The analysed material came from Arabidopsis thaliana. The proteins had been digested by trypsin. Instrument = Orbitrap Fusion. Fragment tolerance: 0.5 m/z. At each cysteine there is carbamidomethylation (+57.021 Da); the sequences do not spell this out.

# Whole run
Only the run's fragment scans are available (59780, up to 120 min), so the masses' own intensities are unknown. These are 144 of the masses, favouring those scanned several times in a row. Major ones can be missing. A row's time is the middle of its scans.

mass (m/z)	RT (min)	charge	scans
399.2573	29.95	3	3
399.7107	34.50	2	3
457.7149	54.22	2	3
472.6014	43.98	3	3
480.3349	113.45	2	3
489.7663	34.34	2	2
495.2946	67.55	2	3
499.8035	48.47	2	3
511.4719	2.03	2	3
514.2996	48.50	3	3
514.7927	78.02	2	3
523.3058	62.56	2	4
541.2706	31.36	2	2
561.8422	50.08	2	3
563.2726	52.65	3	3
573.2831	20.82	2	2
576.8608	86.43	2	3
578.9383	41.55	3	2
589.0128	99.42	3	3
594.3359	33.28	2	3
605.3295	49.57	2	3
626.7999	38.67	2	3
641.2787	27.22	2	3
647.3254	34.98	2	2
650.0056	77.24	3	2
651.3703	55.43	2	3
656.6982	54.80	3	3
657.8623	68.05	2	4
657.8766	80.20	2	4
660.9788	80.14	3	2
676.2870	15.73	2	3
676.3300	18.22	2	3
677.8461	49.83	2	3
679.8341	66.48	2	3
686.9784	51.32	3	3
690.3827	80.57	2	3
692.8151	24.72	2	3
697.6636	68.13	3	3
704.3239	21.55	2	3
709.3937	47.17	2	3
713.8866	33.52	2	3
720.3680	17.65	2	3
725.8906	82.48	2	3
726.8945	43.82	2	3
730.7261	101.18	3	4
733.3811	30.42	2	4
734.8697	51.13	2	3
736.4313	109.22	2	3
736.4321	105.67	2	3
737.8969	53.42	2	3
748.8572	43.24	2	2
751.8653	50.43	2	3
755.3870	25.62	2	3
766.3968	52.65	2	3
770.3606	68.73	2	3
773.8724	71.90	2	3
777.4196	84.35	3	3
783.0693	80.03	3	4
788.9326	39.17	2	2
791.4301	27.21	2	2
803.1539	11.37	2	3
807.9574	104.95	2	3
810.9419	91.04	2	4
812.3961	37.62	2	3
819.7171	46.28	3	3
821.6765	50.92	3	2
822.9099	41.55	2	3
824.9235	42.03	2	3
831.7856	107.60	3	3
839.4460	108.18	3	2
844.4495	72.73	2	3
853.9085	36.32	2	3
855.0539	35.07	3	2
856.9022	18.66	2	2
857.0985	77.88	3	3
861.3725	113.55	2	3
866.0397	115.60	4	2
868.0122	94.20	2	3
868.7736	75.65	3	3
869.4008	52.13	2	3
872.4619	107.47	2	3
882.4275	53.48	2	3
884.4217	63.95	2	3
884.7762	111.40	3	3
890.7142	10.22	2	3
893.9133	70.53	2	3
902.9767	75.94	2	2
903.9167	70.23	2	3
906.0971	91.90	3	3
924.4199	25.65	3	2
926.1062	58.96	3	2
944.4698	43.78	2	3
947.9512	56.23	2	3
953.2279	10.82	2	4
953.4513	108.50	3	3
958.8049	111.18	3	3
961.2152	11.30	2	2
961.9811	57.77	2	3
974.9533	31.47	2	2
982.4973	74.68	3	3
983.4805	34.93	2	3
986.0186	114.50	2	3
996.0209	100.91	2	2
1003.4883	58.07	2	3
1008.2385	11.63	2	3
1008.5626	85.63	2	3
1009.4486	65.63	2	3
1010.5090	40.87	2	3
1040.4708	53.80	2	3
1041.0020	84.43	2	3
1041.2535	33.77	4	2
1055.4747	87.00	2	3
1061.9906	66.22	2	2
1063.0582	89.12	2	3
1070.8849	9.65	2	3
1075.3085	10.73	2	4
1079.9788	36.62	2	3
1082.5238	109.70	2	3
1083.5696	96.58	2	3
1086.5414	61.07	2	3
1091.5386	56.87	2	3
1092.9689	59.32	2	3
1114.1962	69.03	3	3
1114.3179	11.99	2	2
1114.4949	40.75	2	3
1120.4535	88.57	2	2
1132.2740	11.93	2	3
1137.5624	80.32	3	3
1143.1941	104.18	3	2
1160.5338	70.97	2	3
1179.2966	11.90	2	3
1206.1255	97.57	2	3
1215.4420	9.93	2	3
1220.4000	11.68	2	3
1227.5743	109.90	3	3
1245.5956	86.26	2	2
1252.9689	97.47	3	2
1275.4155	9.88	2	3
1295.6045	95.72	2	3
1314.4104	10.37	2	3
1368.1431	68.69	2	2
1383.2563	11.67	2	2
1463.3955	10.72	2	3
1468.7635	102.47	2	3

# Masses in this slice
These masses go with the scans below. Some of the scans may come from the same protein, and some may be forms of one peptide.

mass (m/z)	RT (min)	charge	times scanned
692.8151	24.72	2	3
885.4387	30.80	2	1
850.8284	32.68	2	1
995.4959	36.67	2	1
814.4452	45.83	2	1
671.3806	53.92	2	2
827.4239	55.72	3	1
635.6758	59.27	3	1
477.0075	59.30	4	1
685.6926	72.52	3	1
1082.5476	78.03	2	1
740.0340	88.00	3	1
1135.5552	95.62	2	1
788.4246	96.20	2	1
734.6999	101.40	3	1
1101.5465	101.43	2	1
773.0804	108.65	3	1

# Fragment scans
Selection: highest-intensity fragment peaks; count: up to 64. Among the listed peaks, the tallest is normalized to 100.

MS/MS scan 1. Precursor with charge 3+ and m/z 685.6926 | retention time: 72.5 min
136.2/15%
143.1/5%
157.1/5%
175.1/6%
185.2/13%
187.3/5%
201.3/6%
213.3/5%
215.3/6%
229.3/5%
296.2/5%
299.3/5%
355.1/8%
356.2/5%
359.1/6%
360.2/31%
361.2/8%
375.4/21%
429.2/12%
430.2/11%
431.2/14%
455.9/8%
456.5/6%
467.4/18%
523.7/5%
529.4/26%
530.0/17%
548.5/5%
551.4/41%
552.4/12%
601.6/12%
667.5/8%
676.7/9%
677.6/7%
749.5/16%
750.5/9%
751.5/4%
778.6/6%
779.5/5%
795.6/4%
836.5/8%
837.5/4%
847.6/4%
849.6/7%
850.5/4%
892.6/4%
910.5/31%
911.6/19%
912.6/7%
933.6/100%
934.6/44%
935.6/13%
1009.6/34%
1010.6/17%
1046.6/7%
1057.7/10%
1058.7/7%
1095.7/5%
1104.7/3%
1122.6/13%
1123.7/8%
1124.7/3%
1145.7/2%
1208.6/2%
Possible sequences:
  HATIQPFDVLPSPTFSAAR (0.90)
Protein: Protein EMSY-LIKE 1 (EML1, Q9C7C4)
Assigned peaks: 157.1: y1-H2O+ | 175.1: y1+ | 229.3: y2-NH3+ | 299.3: y3-H2O+ | 375.4: y7++ | 455.9: b8++ | 467.4: y9++ | 551.4: y5+ or b5+ | 601.6: b11-H2O++ | 749.5: y7+ | 750.5: y7+ M+1 | 778.6: b7-NH3+ | 795.6: b7+ | 836.5: y8+ | 837.5: y8+ M+1 | 892.6: b8-H2O+ | 910.5: b8+ | 911.6: b8+ M+1 | 933.6: y9+ | 934.6: y9+ M+1 | 1009.6: b9+ | 1010.6: b9+ M+1 | 1046.6: y10+ | 1104.7: b10-H2O+ | 1122.6: b10+ | 1123.7: b10+ M+1 | 1145.7: y11+

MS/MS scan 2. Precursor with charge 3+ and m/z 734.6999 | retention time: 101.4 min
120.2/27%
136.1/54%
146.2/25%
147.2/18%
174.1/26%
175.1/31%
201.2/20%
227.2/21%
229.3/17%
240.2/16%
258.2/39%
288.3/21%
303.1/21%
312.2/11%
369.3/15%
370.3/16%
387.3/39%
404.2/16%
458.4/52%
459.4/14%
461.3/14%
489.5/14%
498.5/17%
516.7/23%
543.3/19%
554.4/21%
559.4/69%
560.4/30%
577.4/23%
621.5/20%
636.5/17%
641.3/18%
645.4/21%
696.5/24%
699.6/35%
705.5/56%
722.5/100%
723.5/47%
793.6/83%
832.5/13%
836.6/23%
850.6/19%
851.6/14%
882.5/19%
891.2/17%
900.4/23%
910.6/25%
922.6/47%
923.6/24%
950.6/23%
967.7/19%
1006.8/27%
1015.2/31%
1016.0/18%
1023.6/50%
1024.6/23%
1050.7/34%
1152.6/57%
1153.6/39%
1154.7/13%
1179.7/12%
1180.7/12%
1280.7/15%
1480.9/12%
Possible sequences:
  (ac)-METQIHQLEQEAYTAVLR (0.99)
Protein: Protein EMSY-LIKE 1 (EML1, Q9C7C4)
Assigned peaks: 136.1: Y immonium | 146.2: a1+ | 174.1: b1+ | 175.1: y1+ | 288.3: y2+ | 303.1: b2+ | 369.3: y3-H2O+ | 370.3: y3-NH3+ | 387.3: y3+ | 404.2: b3+ | 458.4: y4+ | 459.4: y4+ M+1 | 559.4: y5+ | 560.4: y5+ M+1 | 645.4: b5+ | 696.5: b11-H2O++ | 705.5: b11++ | 722.5: y6+ | 723.5: y6+ M+1 | 793.6: y7+ | 882.5: a7+ | 891.2: y15-H2O++ | 900.4: y15++ | 910.6: b7+ | 922.6: y8+ | 923.6: y8+ M+1 | 950.6: y16++ | 1015.2: y17++ | 1023.6: b8+ | 1024.6: b8+ M+1 | 1050.7: y9+ | 1152.6: b9+ | 1153.6: b9+ M+1 | 1179.7: y10+ | 1180.7: y10+ M+1 | 1280.7: b10+ | 1480.9: b12+

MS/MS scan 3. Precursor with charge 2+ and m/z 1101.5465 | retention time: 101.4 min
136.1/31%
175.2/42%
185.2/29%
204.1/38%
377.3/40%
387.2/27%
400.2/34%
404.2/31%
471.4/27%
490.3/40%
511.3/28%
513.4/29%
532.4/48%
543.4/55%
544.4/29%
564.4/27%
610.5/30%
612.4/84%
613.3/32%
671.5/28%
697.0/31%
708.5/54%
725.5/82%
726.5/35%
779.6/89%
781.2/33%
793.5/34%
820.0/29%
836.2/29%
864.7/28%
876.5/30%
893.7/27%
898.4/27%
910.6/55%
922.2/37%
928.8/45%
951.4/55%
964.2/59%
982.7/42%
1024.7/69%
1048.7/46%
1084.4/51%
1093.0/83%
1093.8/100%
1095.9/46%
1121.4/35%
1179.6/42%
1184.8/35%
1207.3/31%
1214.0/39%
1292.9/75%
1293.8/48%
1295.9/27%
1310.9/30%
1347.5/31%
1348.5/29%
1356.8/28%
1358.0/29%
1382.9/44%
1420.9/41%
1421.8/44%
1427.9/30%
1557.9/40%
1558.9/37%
The same neutral mass as scan 2, at another charge and at about the same time. The peaks in common include scan 2's b3+, b7+, y1+, y3+, y7+ and y10+.
Possible sequences:
  (ac)-METQIHQLEQEAYTAVLR (0.99)
Protein: Protein EMSY-LIKE 1 (EML1, Q9C7C4)
Assigned peaks: 136.1: Y immonium | 175.2: y1+ | 387.2: y3+ | 404.2: b3+ | 532.4: b4+ | 779.6: y13++ | 793.5: y7+ | 836.2: y14++ | 893.7: b7-NH3+ | 910.6: b7+ | 1093.0: prec-H2O++ | 1179.6: y10+ | 1292.9: y11+ | 1293.8: y11+ M+1 | 1420.9: y12+ | 1421.8: y12+ M+1 | 1557.9: y13+ | 1558.9: y13+ M+1

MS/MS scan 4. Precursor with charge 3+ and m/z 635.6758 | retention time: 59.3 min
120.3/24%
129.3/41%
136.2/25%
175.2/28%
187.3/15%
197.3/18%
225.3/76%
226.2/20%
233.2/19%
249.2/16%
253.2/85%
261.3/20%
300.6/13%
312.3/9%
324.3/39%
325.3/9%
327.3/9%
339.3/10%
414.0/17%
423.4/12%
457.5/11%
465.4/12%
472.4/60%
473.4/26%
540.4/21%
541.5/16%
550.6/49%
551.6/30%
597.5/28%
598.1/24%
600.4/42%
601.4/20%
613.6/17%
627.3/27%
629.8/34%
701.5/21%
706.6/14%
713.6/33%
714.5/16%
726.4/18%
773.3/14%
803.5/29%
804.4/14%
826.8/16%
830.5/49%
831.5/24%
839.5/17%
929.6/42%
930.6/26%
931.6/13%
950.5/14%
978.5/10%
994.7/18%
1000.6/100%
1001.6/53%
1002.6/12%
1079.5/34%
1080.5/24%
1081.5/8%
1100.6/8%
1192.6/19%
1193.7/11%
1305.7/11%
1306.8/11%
Possible sequences:
  DRTSIDDFEIIKPISR (0.99)
Protein: Probable serine/threonine protein kinase IREH1 (IREH1, F4J6F6)
Assigned peaks: 120.3: F immonium | 175.2: y1+ | 187.3: b3++ | 414.0: y7++ | 472.4: y4+ | 473.4: y4+ M+1 | 540.4: b9++ | 600.4: y5+ | 601.4: y5+ M+1 | 629.8: prec-H2O+++ | 713.6: y6+ | 714.5: y6+ M+1 | 803.5: b7+ | 804.4: b7+ M+1 | 826.8: y7+ | 950.5: b8+ | 1079.5: b9+ | 1080.5: b9+ M+1 | 1192.6: b10+ | 1193.7: b10+ M+1 | 1305.7: b11+ | 1306.8: b11+ M+1

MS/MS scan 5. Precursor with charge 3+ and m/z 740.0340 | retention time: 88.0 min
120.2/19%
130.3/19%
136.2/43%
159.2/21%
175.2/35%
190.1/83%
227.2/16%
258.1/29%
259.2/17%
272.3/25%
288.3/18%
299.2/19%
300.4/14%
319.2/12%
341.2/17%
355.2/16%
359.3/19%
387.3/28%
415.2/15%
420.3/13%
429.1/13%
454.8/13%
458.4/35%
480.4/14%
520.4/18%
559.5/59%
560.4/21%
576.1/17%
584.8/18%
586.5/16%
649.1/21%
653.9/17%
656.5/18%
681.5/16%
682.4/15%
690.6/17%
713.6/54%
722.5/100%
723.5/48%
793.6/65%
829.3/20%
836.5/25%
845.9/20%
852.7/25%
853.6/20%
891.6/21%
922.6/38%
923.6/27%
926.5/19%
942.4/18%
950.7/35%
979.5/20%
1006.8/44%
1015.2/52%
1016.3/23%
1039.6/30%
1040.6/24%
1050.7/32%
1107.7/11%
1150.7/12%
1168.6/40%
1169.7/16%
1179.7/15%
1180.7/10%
Compared with scan 3, this peptide measures about 16.00 Da heavier. Recurring here: scan 3's y1+, y3+, y7+ and y10+. Shifted by that mass: that scan's b3+ to 420.3, b7+ to 926.5.
Possible sequences:
  (ac)-M(ox)ETQIHQLEQEAYTAVLR (0.99)
Protein: Protein EMSY-LIKE 1 (EML1, Q9C7C4)
Assigned peaks: 136.2: Y immonium | 175.2: y1+ | 190.1: b1+ | 288.3: y2+ | 319.2: b2+ | 387.3: y3+ | 420.3: b3+ | 458.4: y4+ | 520.4: b8++ or y13+++ | 559.5: y5+ | 560.4: y5+ M+1 | 584.8: b9++ | 649.1: b10++ | 713.6: b11++ | 722.5: y6+ | 723.5: y6+ M+1 | 793.6: y7+ | 922.6: y8+ | 923.6: y8+ M+1 | 926.5: b7+ | 950.7: y16++ | 1015.2: y17++ | 1039.6: b8+ | 1040.6: b8+ M+1 | 1050.7: y9+ | 1168.6: b9+ | 1169.7: b9+ M+1 | 1179.7: y10+ | 1180.7: y10+ M+1

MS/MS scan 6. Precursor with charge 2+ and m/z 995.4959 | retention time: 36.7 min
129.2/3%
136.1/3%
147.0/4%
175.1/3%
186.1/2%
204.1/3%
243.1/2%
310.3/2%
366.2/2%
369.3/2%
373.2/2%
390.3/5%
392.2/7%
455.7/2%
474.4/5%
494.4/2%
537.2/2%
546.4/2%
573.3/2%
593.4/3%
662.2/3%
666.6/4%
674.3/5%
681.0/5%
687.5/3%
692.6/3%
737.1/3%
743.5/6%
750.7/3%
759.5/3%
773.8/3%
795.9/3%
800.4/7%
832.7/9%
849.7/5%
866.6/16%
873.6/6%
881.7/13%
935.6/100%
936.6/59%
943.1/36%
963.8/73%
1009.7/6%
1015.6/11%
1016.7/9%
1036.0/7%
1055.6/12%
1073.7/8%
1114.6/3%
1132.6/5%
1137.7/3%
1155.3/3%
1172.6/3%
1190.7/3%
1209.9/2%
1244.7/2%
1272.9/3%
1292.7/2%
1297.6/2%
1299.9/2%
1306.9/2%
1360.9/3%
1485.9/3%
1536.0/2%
Possible sequences:
  DLYINQAVHM(ox)DISGNRK (0.99)
Protein: Small ribosomal subunit protein eS7x (RPS7C, Q8LD03)
Assigned peaks: 129.2: y1-H2O+ | 136.1: Y immonium | 147.0: y1+ | 392.2: b3+ | 474.4: y4+ | 674.3: y6+ | 743.5: y13++ | 800.4: b7-H2O+ | 881.7: y15++ | 1055.6: y9-H2O+ | 1073.7: y9+ | 1172.6: y10+ | 1485.9: y13+

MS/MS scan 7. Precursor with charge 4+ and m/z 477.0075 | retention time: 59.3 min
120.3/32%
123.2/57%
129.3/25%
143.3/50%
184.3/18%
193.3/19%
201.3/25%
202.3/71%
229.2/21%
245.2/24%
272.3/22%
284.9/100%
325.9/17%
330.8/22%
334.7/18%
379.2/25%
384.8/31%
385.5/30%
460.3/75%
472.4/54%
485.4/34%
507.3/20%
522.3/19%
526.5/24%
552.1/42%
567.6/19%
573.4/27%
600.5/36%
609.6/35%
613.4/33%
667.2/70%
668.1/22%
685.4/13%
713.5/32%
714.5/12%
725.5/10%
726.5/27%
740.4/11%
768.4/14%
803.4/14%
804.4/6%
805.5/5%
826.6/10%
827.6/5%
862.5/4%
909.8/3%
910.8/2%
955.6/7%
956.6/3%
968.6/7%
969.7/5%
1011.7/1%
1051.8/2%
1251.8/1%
The same neutral mass as scan 4, in a different charge state and at about the same time. The peaks in common include that scan's b7+, y4+, y5+, y6+ and y7+.
Possible sequences:
  DRTSIDDFEIIKPISR (0.99)
Protein: Probable serine/threonine protein kinase IREH1 (IREH1, F4J6F6)
Assigned peaks: 120.3: F immonium | 245.2: y2-NH3+ | 272.3: b2+ | 460.3: b4+ | 472.4: y4+ | 552.1: y9++ | 573.4: b5+ | 600.5: y5+ | 609.6: y10++ | 667.2: y11++ | 713.5: y6+ | 714.5: y6+ M+1 | 803.4: b7+ | 804.4: b7+ M+1 | 826.6: y7+ | 827.6: y7+ M+1 | 955.6: y8+ | 956.6: y8+ M+1

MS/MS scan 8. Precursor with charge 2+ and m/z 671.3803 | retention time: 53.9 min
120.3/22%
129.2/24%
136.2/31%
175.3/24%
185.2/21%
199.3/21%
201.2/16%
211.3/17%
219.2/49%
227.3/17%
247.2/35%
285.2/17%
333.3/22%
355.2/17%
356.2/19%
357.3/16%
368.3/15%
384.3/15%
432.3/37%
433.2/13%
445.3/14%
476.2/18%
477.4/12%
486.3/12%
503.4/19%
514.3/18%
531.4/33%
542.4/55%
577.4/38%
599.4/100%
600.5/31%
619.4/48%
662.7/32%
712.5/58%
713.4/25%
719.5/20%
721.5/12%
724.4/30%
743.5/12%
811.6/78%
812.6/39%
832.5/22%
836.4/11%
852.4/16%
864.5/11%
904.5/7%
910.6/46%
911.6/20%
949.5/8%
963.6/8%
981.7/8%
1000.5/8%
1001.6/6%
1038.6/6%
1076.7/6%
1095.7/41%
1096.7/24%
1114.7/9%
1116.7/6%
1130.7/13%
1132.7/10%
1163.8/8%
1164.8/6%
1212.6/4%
Possible sequences:
  VFGQVVIGPPGSGK (0.99)
Protein: GPN-loop GTPase QQT1 (QQT1, Q56XY2)
Assigned peaks: 129.2: y1-H2O+ | 219.2: a2+ | 247.2: b2+ | 432.3: b4+ | 433.2: b4+ M+1 | 445.3: y5+ | 503.4: a5+ | 514.3: b5-NH3+ | 531.4: b5+ | 542.4: y6+ | 599.4: y7+ | 600.5: y7+ M+1 | 662.7: prec-H2O++ | 712.5: y8+ | 713.4: y8+ M+1 | 743.5: b7+ | 811.6: y9+ | 812.6: y9+ M+1 | 910.6: y10+ | 911.6: y10+ M+1 | 1038.6: y11+ | 1095.7: y12+ | 1096.7: y12+ M+1

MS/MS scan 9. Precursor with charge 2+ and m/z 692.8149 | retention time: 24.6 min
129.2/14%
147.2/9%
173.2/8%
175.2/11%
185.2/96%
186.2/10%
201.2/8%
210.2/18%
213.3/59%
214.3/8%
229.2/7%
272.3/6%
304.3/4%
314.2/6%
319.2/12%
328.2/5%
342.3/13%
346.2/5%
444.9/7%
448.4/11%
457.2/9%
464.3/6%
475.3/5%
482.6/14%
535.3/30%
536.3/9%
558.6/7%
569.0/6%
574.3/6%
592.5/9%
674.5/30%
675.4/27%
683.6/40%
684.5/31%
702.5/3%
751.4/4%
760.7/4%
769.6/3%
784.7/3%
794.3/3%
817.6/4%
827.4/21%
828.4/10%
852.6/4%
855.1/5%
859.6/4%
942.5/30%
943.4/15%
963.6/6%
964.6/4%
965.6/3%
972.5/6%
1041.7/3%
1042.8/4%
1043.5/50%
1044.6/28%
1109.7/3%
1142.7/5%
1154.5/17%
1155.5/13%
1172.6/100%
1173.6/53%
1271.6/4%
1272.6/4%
Possible sequences:
  LVETDEYSESGR (0.99)
Protein: hypothetical protein (AT9943_LOCUS10295, A0A7G2EIX0)
Assigned peaks: 175.2: y1+ | 185.2: a2+ | 213.3: b2+ | 314.2: a3+ | 319.2: y3+ | 342.3: b3+ | 448.4: y4+ | 535.3: y5+ | 536.3: y5+ M+1 | 683.6: prec-H2O++ | 827.4: y7+ | 828.4: y7+ M+1 | 942.5: y8+ | 943.4: y8+ M+1 | 1043.5: y9+ | 1044.6: y9+ M+1 | 1154.5: y10-H2O+ | 1155.5: y10-H2O+ M+1 | 1172.6: y10+ | 1173.6: y10+ M+1 | 1271.6: y11+

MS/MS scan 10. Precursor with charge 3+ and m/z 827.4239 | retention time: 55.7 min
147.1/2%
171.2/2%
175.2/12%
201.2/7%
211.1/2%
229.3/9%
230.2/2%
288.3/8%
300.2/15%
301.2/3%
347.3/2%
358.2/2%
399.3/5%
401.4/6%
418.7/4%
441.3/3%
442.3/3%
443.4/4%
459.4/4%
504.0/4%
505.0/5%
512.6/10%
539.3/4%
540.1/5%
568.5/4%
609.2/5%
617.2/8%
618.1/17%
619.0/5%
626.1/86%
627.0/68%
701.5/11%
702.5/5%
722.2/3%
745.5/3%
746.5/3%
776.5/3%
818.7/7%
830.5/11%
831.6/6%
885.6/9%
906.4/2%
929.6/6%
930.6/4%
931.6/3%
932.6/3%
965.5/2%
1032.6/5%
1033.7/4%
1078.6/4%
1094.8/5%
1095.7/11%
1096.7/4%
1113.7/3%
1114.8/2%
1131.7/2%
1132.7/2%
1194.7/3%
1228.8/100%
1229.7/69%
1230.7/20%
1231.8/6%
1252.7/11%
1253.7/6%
Possible sequences: no reliable match

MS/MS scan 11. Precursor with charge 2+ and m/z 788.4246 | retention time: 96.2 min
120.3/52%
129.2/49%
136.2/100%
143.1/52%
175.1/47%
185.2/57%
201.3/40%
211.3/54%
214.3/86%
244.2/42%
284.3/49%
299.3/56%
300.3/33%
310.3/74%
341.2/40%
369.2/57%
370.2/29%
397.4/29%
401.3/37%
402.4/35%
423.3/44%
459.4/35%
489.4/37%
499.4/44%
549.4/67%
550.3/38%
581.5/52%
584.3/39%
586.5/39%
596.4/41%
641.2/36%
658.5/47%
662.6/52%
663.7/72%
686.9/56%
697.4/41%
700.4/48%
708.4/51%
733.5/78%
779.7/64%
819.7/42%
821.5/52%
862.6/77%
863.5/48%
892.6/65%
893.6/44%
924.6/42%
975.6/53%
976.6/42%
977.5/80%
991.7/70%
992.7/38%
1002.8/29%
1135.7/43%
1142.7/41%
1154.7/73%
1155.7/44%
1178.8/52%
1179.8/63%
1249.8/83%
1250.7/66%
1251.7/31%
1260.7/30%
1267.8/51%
Possible sequences:
  AAAINCIEALFNLR (0.90)
Protein: hypothetical protein (AT9943_LOCUS10295, A0A7G2EIX0)
Assigned peaks: 120.3: F immonium | 143.1: b2+ | 175.1: y1+ | 214.3: b3+ | 423.3: b5-H2O+ | 549.4: y4+ | 584.3: b6-NH3+ | 662.6: y5+ | 733.5: y6+ | 779.7: prec-H2O++ | 862.6: y7+ | 863.5: y7+ M+1 | 975.6: y8+ | 976.6: y8+ M+1 | 1135.7: y9+ | 1249.8: y10+ | 1250.7: y10+ M+1 | 1260.7: a12+

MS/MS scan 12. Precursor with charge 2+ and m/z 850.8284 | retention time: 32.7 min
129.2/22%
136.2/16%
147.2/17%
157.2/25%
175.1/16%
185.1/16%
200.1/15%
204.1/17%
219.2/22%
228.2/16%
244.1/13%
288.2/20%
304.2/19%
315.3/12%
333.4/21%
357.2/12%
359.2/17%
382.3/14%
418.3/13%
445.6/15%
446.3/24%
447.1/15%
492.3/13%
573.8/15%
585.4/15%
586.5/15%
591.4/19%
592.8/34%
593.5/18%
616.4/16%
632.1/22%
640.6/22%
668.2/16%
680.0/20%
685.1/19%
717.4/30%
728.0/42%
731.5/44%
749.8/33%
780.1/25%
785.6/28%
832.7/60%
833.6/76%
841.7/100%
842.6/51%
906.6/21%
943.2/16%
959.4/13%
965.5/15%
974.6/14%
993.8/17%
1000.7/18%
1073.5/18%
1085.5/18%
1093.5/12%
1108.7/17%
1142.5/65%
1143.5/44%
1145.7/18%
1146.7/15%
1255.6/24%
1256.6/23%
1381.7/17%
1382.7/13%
Possible sequences:
  M(ox)ANLLGCCCEGDER (0.99)
Protein: Serine/threonine-protein kinase BSK3 (BSK3, Q8W4L3)
Assigned peaks: 157.2: y1-H2O+ | 175.1: y1+ | 219.2: b2+ | 304.2: y2+ | 315.3: b3-H2O+ | 418.3: a4+ | 446.3: b4+ | 616.4: b6+ | 685.1: y11++ | 841.7: prec-H2O++ | 1085.5: y8+ | 1142.5: y9+ | 1143.5: y9+ M+1 | 1255.6: y10+ | 1256.6: y10+ M+1

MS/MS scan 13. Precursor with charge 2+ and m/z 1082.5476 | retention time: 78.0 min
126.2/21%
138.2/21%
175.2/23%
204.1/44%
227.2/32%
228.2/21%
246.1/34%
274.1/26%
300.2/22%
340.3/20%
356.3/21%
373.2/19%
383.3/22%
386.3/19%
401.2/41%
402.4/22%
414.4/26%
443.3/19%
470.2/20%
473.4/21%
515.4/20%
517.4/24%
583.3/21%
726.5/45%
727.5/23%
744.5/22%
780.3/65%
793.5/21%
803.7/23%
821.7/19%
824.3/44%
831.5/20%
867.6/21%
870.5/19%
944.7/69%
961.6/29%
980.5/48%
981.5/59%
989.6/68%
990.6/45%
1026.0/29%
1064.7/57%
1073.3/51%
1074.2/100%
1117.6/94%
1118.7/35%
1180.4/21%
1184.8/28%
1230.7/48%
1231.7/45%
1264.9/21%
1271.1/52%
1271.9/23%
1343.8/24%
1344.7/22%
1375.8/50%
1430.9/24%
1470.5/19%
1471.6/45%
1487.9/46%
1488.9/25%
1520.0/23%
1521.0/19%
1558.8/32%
Possible sequences:
  LYSLEAGSIIHSLCFSPNR (0.99)
Protein: Small ribosomal subunit protein RACK1y (RACK1B, Q9C4Z6) (or a close relative)
Assigned peaks: 175.2: y1+ | 386.3: y3+ | 473.4: y4+ | 744.5: y13++ | 780.3: y6+ or y14++ | 793.5: a8+ | 821.7: b8+ | 944.7: y17++ | 980.5: y8+ | 1073.3: prec-H2O++ | 1117.6: y9+ | 1118.7: y9+ M+1 | 1184.8: b11+ | 1230.7: y10+ | 1231.7: y10+ M+1 | 1343.8: y11+ | 1344.7: y11+ M+1 | 1430.9: y12+ | 1487.9: y13+ | 1488.9: y13+ M+1 | 1558.8: y14+

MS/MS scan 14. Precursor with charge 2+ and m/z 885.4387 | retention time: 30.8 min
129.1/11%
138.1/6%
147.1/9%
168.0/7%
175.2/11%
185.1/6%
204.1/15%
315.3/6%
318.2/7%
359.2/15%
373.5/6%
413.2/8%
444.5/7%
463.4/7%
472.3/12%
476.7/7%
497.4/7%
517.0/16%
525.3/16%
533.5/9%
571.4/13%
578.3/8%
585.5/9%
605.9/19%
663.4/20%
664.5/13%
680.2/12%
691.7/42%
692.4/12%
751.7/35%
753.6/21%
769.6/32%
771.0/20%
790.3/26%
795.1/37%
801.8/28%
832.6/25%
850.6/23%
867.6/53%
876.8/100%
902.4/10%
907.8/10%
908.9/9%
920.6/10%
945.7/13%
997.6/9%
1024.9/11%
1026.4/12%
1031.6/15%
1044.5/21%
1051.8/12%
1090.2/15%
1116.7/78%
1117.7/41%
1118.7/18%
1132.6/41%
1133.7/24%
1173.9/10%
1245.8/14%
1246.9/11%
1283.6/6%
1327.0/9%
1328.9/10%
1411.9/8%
Possible sequences:
  VSNSHLTEESDVLSPR (0.99)
Protein: Probable serine/threonine protein kinase IREH1 (IREH1, F4J6F6)
Assigned peaks: 175.2: y1+ | 359.2: y3+ | 472.3: y4+ | 497.4: a5+ | 525.3: b5+ | 571.4: y5+ | 691.7: y12++ | 850.6: b8-H2O+ | 876.8: prec-H2O++ | 902.4: y8+ | 997.6: b9+ | 1031.6: y9+ | 1132.6: y10+ | 1133.7: y10+ M+1 | 1245.8: y11+ | 1246.9: y11+ M+1 | 1411.9: b13+

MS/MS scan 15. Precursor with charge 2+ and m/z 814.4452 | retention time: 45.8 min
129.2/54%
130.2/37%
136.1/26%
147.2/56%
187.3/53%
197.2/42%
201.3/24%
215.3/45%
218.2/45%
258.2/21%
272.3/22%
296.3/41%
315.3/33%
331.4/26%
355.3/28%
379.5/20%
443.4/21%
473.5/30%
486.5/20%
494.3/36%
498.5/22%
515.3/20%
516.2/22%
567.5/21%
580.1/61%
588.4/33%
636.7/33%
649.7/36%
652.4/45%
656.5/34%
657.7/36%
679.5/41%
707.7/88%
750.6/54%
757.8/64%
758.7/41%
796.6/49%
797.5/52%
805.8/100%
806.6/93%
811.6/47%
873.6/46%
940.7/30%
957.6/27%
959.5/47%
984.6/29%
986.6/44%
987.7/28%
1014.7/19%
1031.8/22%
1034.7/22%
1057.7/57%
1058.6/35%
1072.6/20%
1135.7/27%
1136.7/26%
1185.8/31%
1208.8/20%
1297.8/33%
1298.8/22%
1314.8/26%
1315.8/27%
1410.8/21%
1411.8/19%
Possible sequences:
  ITVEQALNHQYLAK (0.99)
Protein: Mitogen-activated protein kinase 3 (MPK3, Q39023)
Assigned peaks: 129.2: y1-H2O+ | 136.1: Y immonium | 147.2: y1+ | 187.3: a2+ | 197.2: b2-H2O+ | 201.3: y2-NH3+ | 215.3: b2+ | 218.2: y2+ | 296.3: b3-H2O+ | 331.4: y3+ | 443.4: b4+ | 494.3: y4+ | 649.7: b11++ | 707.7: y12++ | 805.8: prec-H2O++ | 873.6: y7+ | 986.6: y8+ | 987.7: y8+ M+1 | 1057.7: y9+ | 1058.6: y9+ M+1 | 1185.8: y10+ | 1297.8: b11+ | 1298.8: b11+ M+1 | 1314.8: y11+ | 1315.8: y11+ M+1 | 1410.8: b12+ | 1411.8: b12+ M+1

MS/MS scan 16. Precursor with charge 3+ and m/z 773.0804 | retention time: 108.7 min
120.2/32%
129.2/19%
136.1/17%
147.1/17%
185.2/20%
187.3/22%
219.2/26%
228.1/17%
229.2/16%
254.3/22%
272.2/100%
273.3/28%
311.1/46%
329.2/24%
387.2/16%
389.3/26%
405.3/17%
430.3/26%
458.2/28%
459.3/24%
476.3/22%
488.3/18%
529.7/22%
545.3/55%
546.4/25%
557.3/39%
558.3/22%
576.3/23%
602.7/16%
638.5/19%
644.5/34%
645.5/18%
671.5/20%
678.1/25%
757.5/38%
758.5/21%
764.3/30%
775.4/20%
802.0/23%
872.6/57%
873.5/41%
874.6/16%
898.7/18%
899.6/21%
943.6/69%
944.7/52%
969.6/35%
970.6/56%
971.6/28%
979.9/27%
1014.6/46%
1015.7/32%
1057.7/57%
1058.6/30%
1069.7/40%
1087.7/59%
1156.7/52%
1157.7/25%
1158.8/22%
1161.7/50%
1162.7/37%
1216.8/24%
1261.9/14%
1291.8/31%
Possible sequences:
  AKEEVNSDLAVFAADLVGVLEK (0.99)
Protein: Probable serine/threonine protein kinase IREH1 (IREH1, F4J6F6)
Assigned peaks: 120.2: F immonium | 129.2: y1-H2O+ | 147.1: y1+ | 329.2: b3+ | 389.3: y3+ | 430.3: a4+ | 458.2: b4+ | 488.3: y4+ | 529.7: b10++ | 545.3: y5+ | 546.4: y5+ M+1 | 557.3: b5+ | 644.5: y6+ | 645.5: y6+ M+1 | 671.5: b6+ | 757.5: y7+ | 872.6: y8+ | 943.6: y9+ | 944.7: y9+ M+1 | 1014.6: y10+ | 1015.7: y10+ M+1 | 1057.7: b10+ | 1058.6: b10+ M+1 | 1156.7: b11+ | 1157.7: b11+ M+1 | 1161.7: y11+ | 1162.7: y11+ M+1

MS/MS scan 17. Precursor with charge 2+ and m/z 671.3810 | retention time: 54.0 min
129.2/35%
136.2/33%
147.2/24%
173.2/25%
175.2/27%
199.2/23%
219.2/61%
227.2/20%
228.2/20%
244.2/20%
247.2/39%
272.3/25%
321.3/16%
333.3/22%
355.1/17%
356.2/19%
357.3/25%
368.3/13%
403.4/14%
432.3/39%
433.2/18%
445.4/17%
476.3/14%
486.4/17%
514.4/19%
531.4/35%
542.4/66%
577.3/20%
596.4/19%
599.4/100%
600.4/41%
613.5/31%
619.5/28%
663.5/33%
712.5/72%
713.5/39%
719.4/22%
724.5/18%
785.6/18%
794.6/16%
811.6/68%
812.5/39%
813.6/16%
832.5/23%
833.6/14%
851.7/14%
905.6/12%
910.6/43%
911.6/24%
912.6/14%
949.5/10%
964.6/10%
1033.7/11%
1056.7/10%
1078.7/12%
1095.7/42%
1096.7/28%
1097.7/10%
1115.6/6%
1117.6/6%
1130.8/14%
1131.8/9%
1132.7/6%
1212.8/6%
The same precursor as scan 8 and at about the same time. Shared peaks include that scan's b5+, y5+, y6+, y7+, y8+, y9+, y10+ and y12+.
Possible sequences:
  VFGQVVIGPPGSGK (0.99)
Protein: GPN-loop GTPase QQT1 (QQT1, Q56XY2)
Assigned peaks: 129.2: y1-H2O+ | 147.2: y1+ | 219.2: a2+ | 247.2: b2+ | 432.3: b4+ | 445.4: y5+ | 514.4: b5-NH3+ | 531.4: b5+ | 542.4: y6+ | 599.4: y7+ | 600.4: y7+ M+1 | 712.5: y8+ | 713.5: y8+ M+1 | 811.6: y9+ | 812.5: y9+ M+1 | 910.6: y10+ | 911.6: y10+ M+1 | 1033.7: b11-H2O+ | 1095.7: y12+ | 1096.7: y12+ M+1

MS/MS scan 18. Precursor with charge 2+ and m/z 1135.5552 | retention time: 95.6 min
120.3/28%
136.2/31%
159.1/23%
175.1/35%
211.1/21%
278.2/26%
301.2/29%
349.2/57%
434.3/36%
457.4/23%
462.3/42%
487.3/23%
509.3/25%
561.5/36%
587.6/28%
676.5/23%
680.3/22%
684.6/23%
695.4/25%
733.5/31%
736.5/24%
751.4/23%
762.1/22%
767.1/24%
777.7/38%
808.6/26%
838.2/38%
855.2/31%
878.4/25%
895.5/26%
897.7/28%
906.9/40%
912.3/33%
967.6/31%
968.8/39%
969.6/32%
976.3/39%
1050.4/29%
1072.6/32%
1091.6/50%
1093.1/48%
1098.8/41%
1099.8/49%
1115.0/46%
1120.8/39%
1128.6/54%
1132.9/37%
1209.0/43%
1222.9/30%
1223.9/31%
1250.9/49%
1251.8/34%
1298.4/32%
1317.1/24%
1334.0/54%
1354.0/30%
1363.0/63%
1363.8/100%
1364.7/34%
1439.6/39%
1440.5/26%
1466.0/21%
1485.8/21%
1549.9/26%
Possible sequences:
  GAYGIVCSVLDTETNELVAMK (0.90)
Protein: Mitogen-activated protein kinase 3 (MPK3, Q39023)
Assigned peaks: 136.2: Y immonium | 278.2: y2+ | 349.2: b4+ or y3+ | 434.3: a5+ | 462.3: b5+ | 561.5: y5+ | 808.6: b8+ | 1250.9: y11+ | 1251.8: y11+ M+1 | 1363.8: y12+ | 1364.7: y12+ M+1 | 1549.9: y14+

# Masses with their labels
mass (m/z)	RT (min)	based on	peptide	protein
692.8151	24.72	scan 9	LVETDEYSESGR	hypothetical protein (A0A7G2EIX0)
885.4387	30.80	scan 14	VSNSHLTEESDVLSPR	IREH1
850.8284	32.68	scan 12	M(ox)ANLLGCCCEGDER	BSK3
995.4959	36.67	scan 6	DLYINQAVHM(ox)DISGNRK	RPS7C
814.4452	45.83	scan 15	ITVEQALNHQYLAK	MPK3
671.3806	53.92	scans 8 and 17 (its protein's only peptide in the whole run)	VFGQVVIGPPGSGK	QQT1 (rests on one peptide)
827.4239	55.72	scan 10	unassigned	-
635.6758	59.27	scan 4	DRTSIDDFEIIKPISR	IREH1
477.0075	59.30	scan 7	DRTSIDDFEIIKPISR	IREH1
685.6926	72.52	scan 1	HATIQPFDVLPSPTFSAAR	EML1
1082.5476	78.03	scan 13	LYSLEAGSIIHSLCFSPNR	RACK1B (or a close relative)
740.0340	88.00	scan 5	(ac)-M(ox)ETQIHQLEQEAYTAVLR	EML1
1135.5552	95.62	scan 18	GAYGIVCSVLDTETNELVAMK	MPK3
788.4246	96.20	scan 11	AAAINCIEALFNLR	hypothetical protein (A0A7G2EIX0)
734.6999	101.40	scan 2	(ac)-METQIHQLEQEAYTAVLR	EML1
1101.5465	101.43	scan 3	(ac)-METQIHQLEQEAYTAVLR	EML1
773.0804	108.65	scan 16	AKEEVNSDLAVFAADLVGVLEK	IREH1

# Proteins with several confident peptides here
- Scans 1, 2, 3 and 5: 2 peptides of Protein EMSY-LIKE 1 (EML1, Q9C7C4). These scans cover residues 1-18 and 79-97 of its 327 residues.
- Scans 4, 7, 14 and 16: 3 peptides of Probable serine/threonine protein kinase IREH1 (IREH1, F4J6F6). These scans cover residues 334-355, 669-684 and 875-890 of its 1296 residues.
- Scans 9 and 11: 2 peptides of hypothetical protein (AT9943_LOCUS10295, A0A7G2EIX0). These scans cover residues 389-400 and 2028-2041 of its 3277 residues.
- Scans 15 and 18: 2 peptides of Mitogen-activated protein kinase 3 (MPK3, Q39023). These scans cover residues 47-67 and 313-326 of its 370 residues.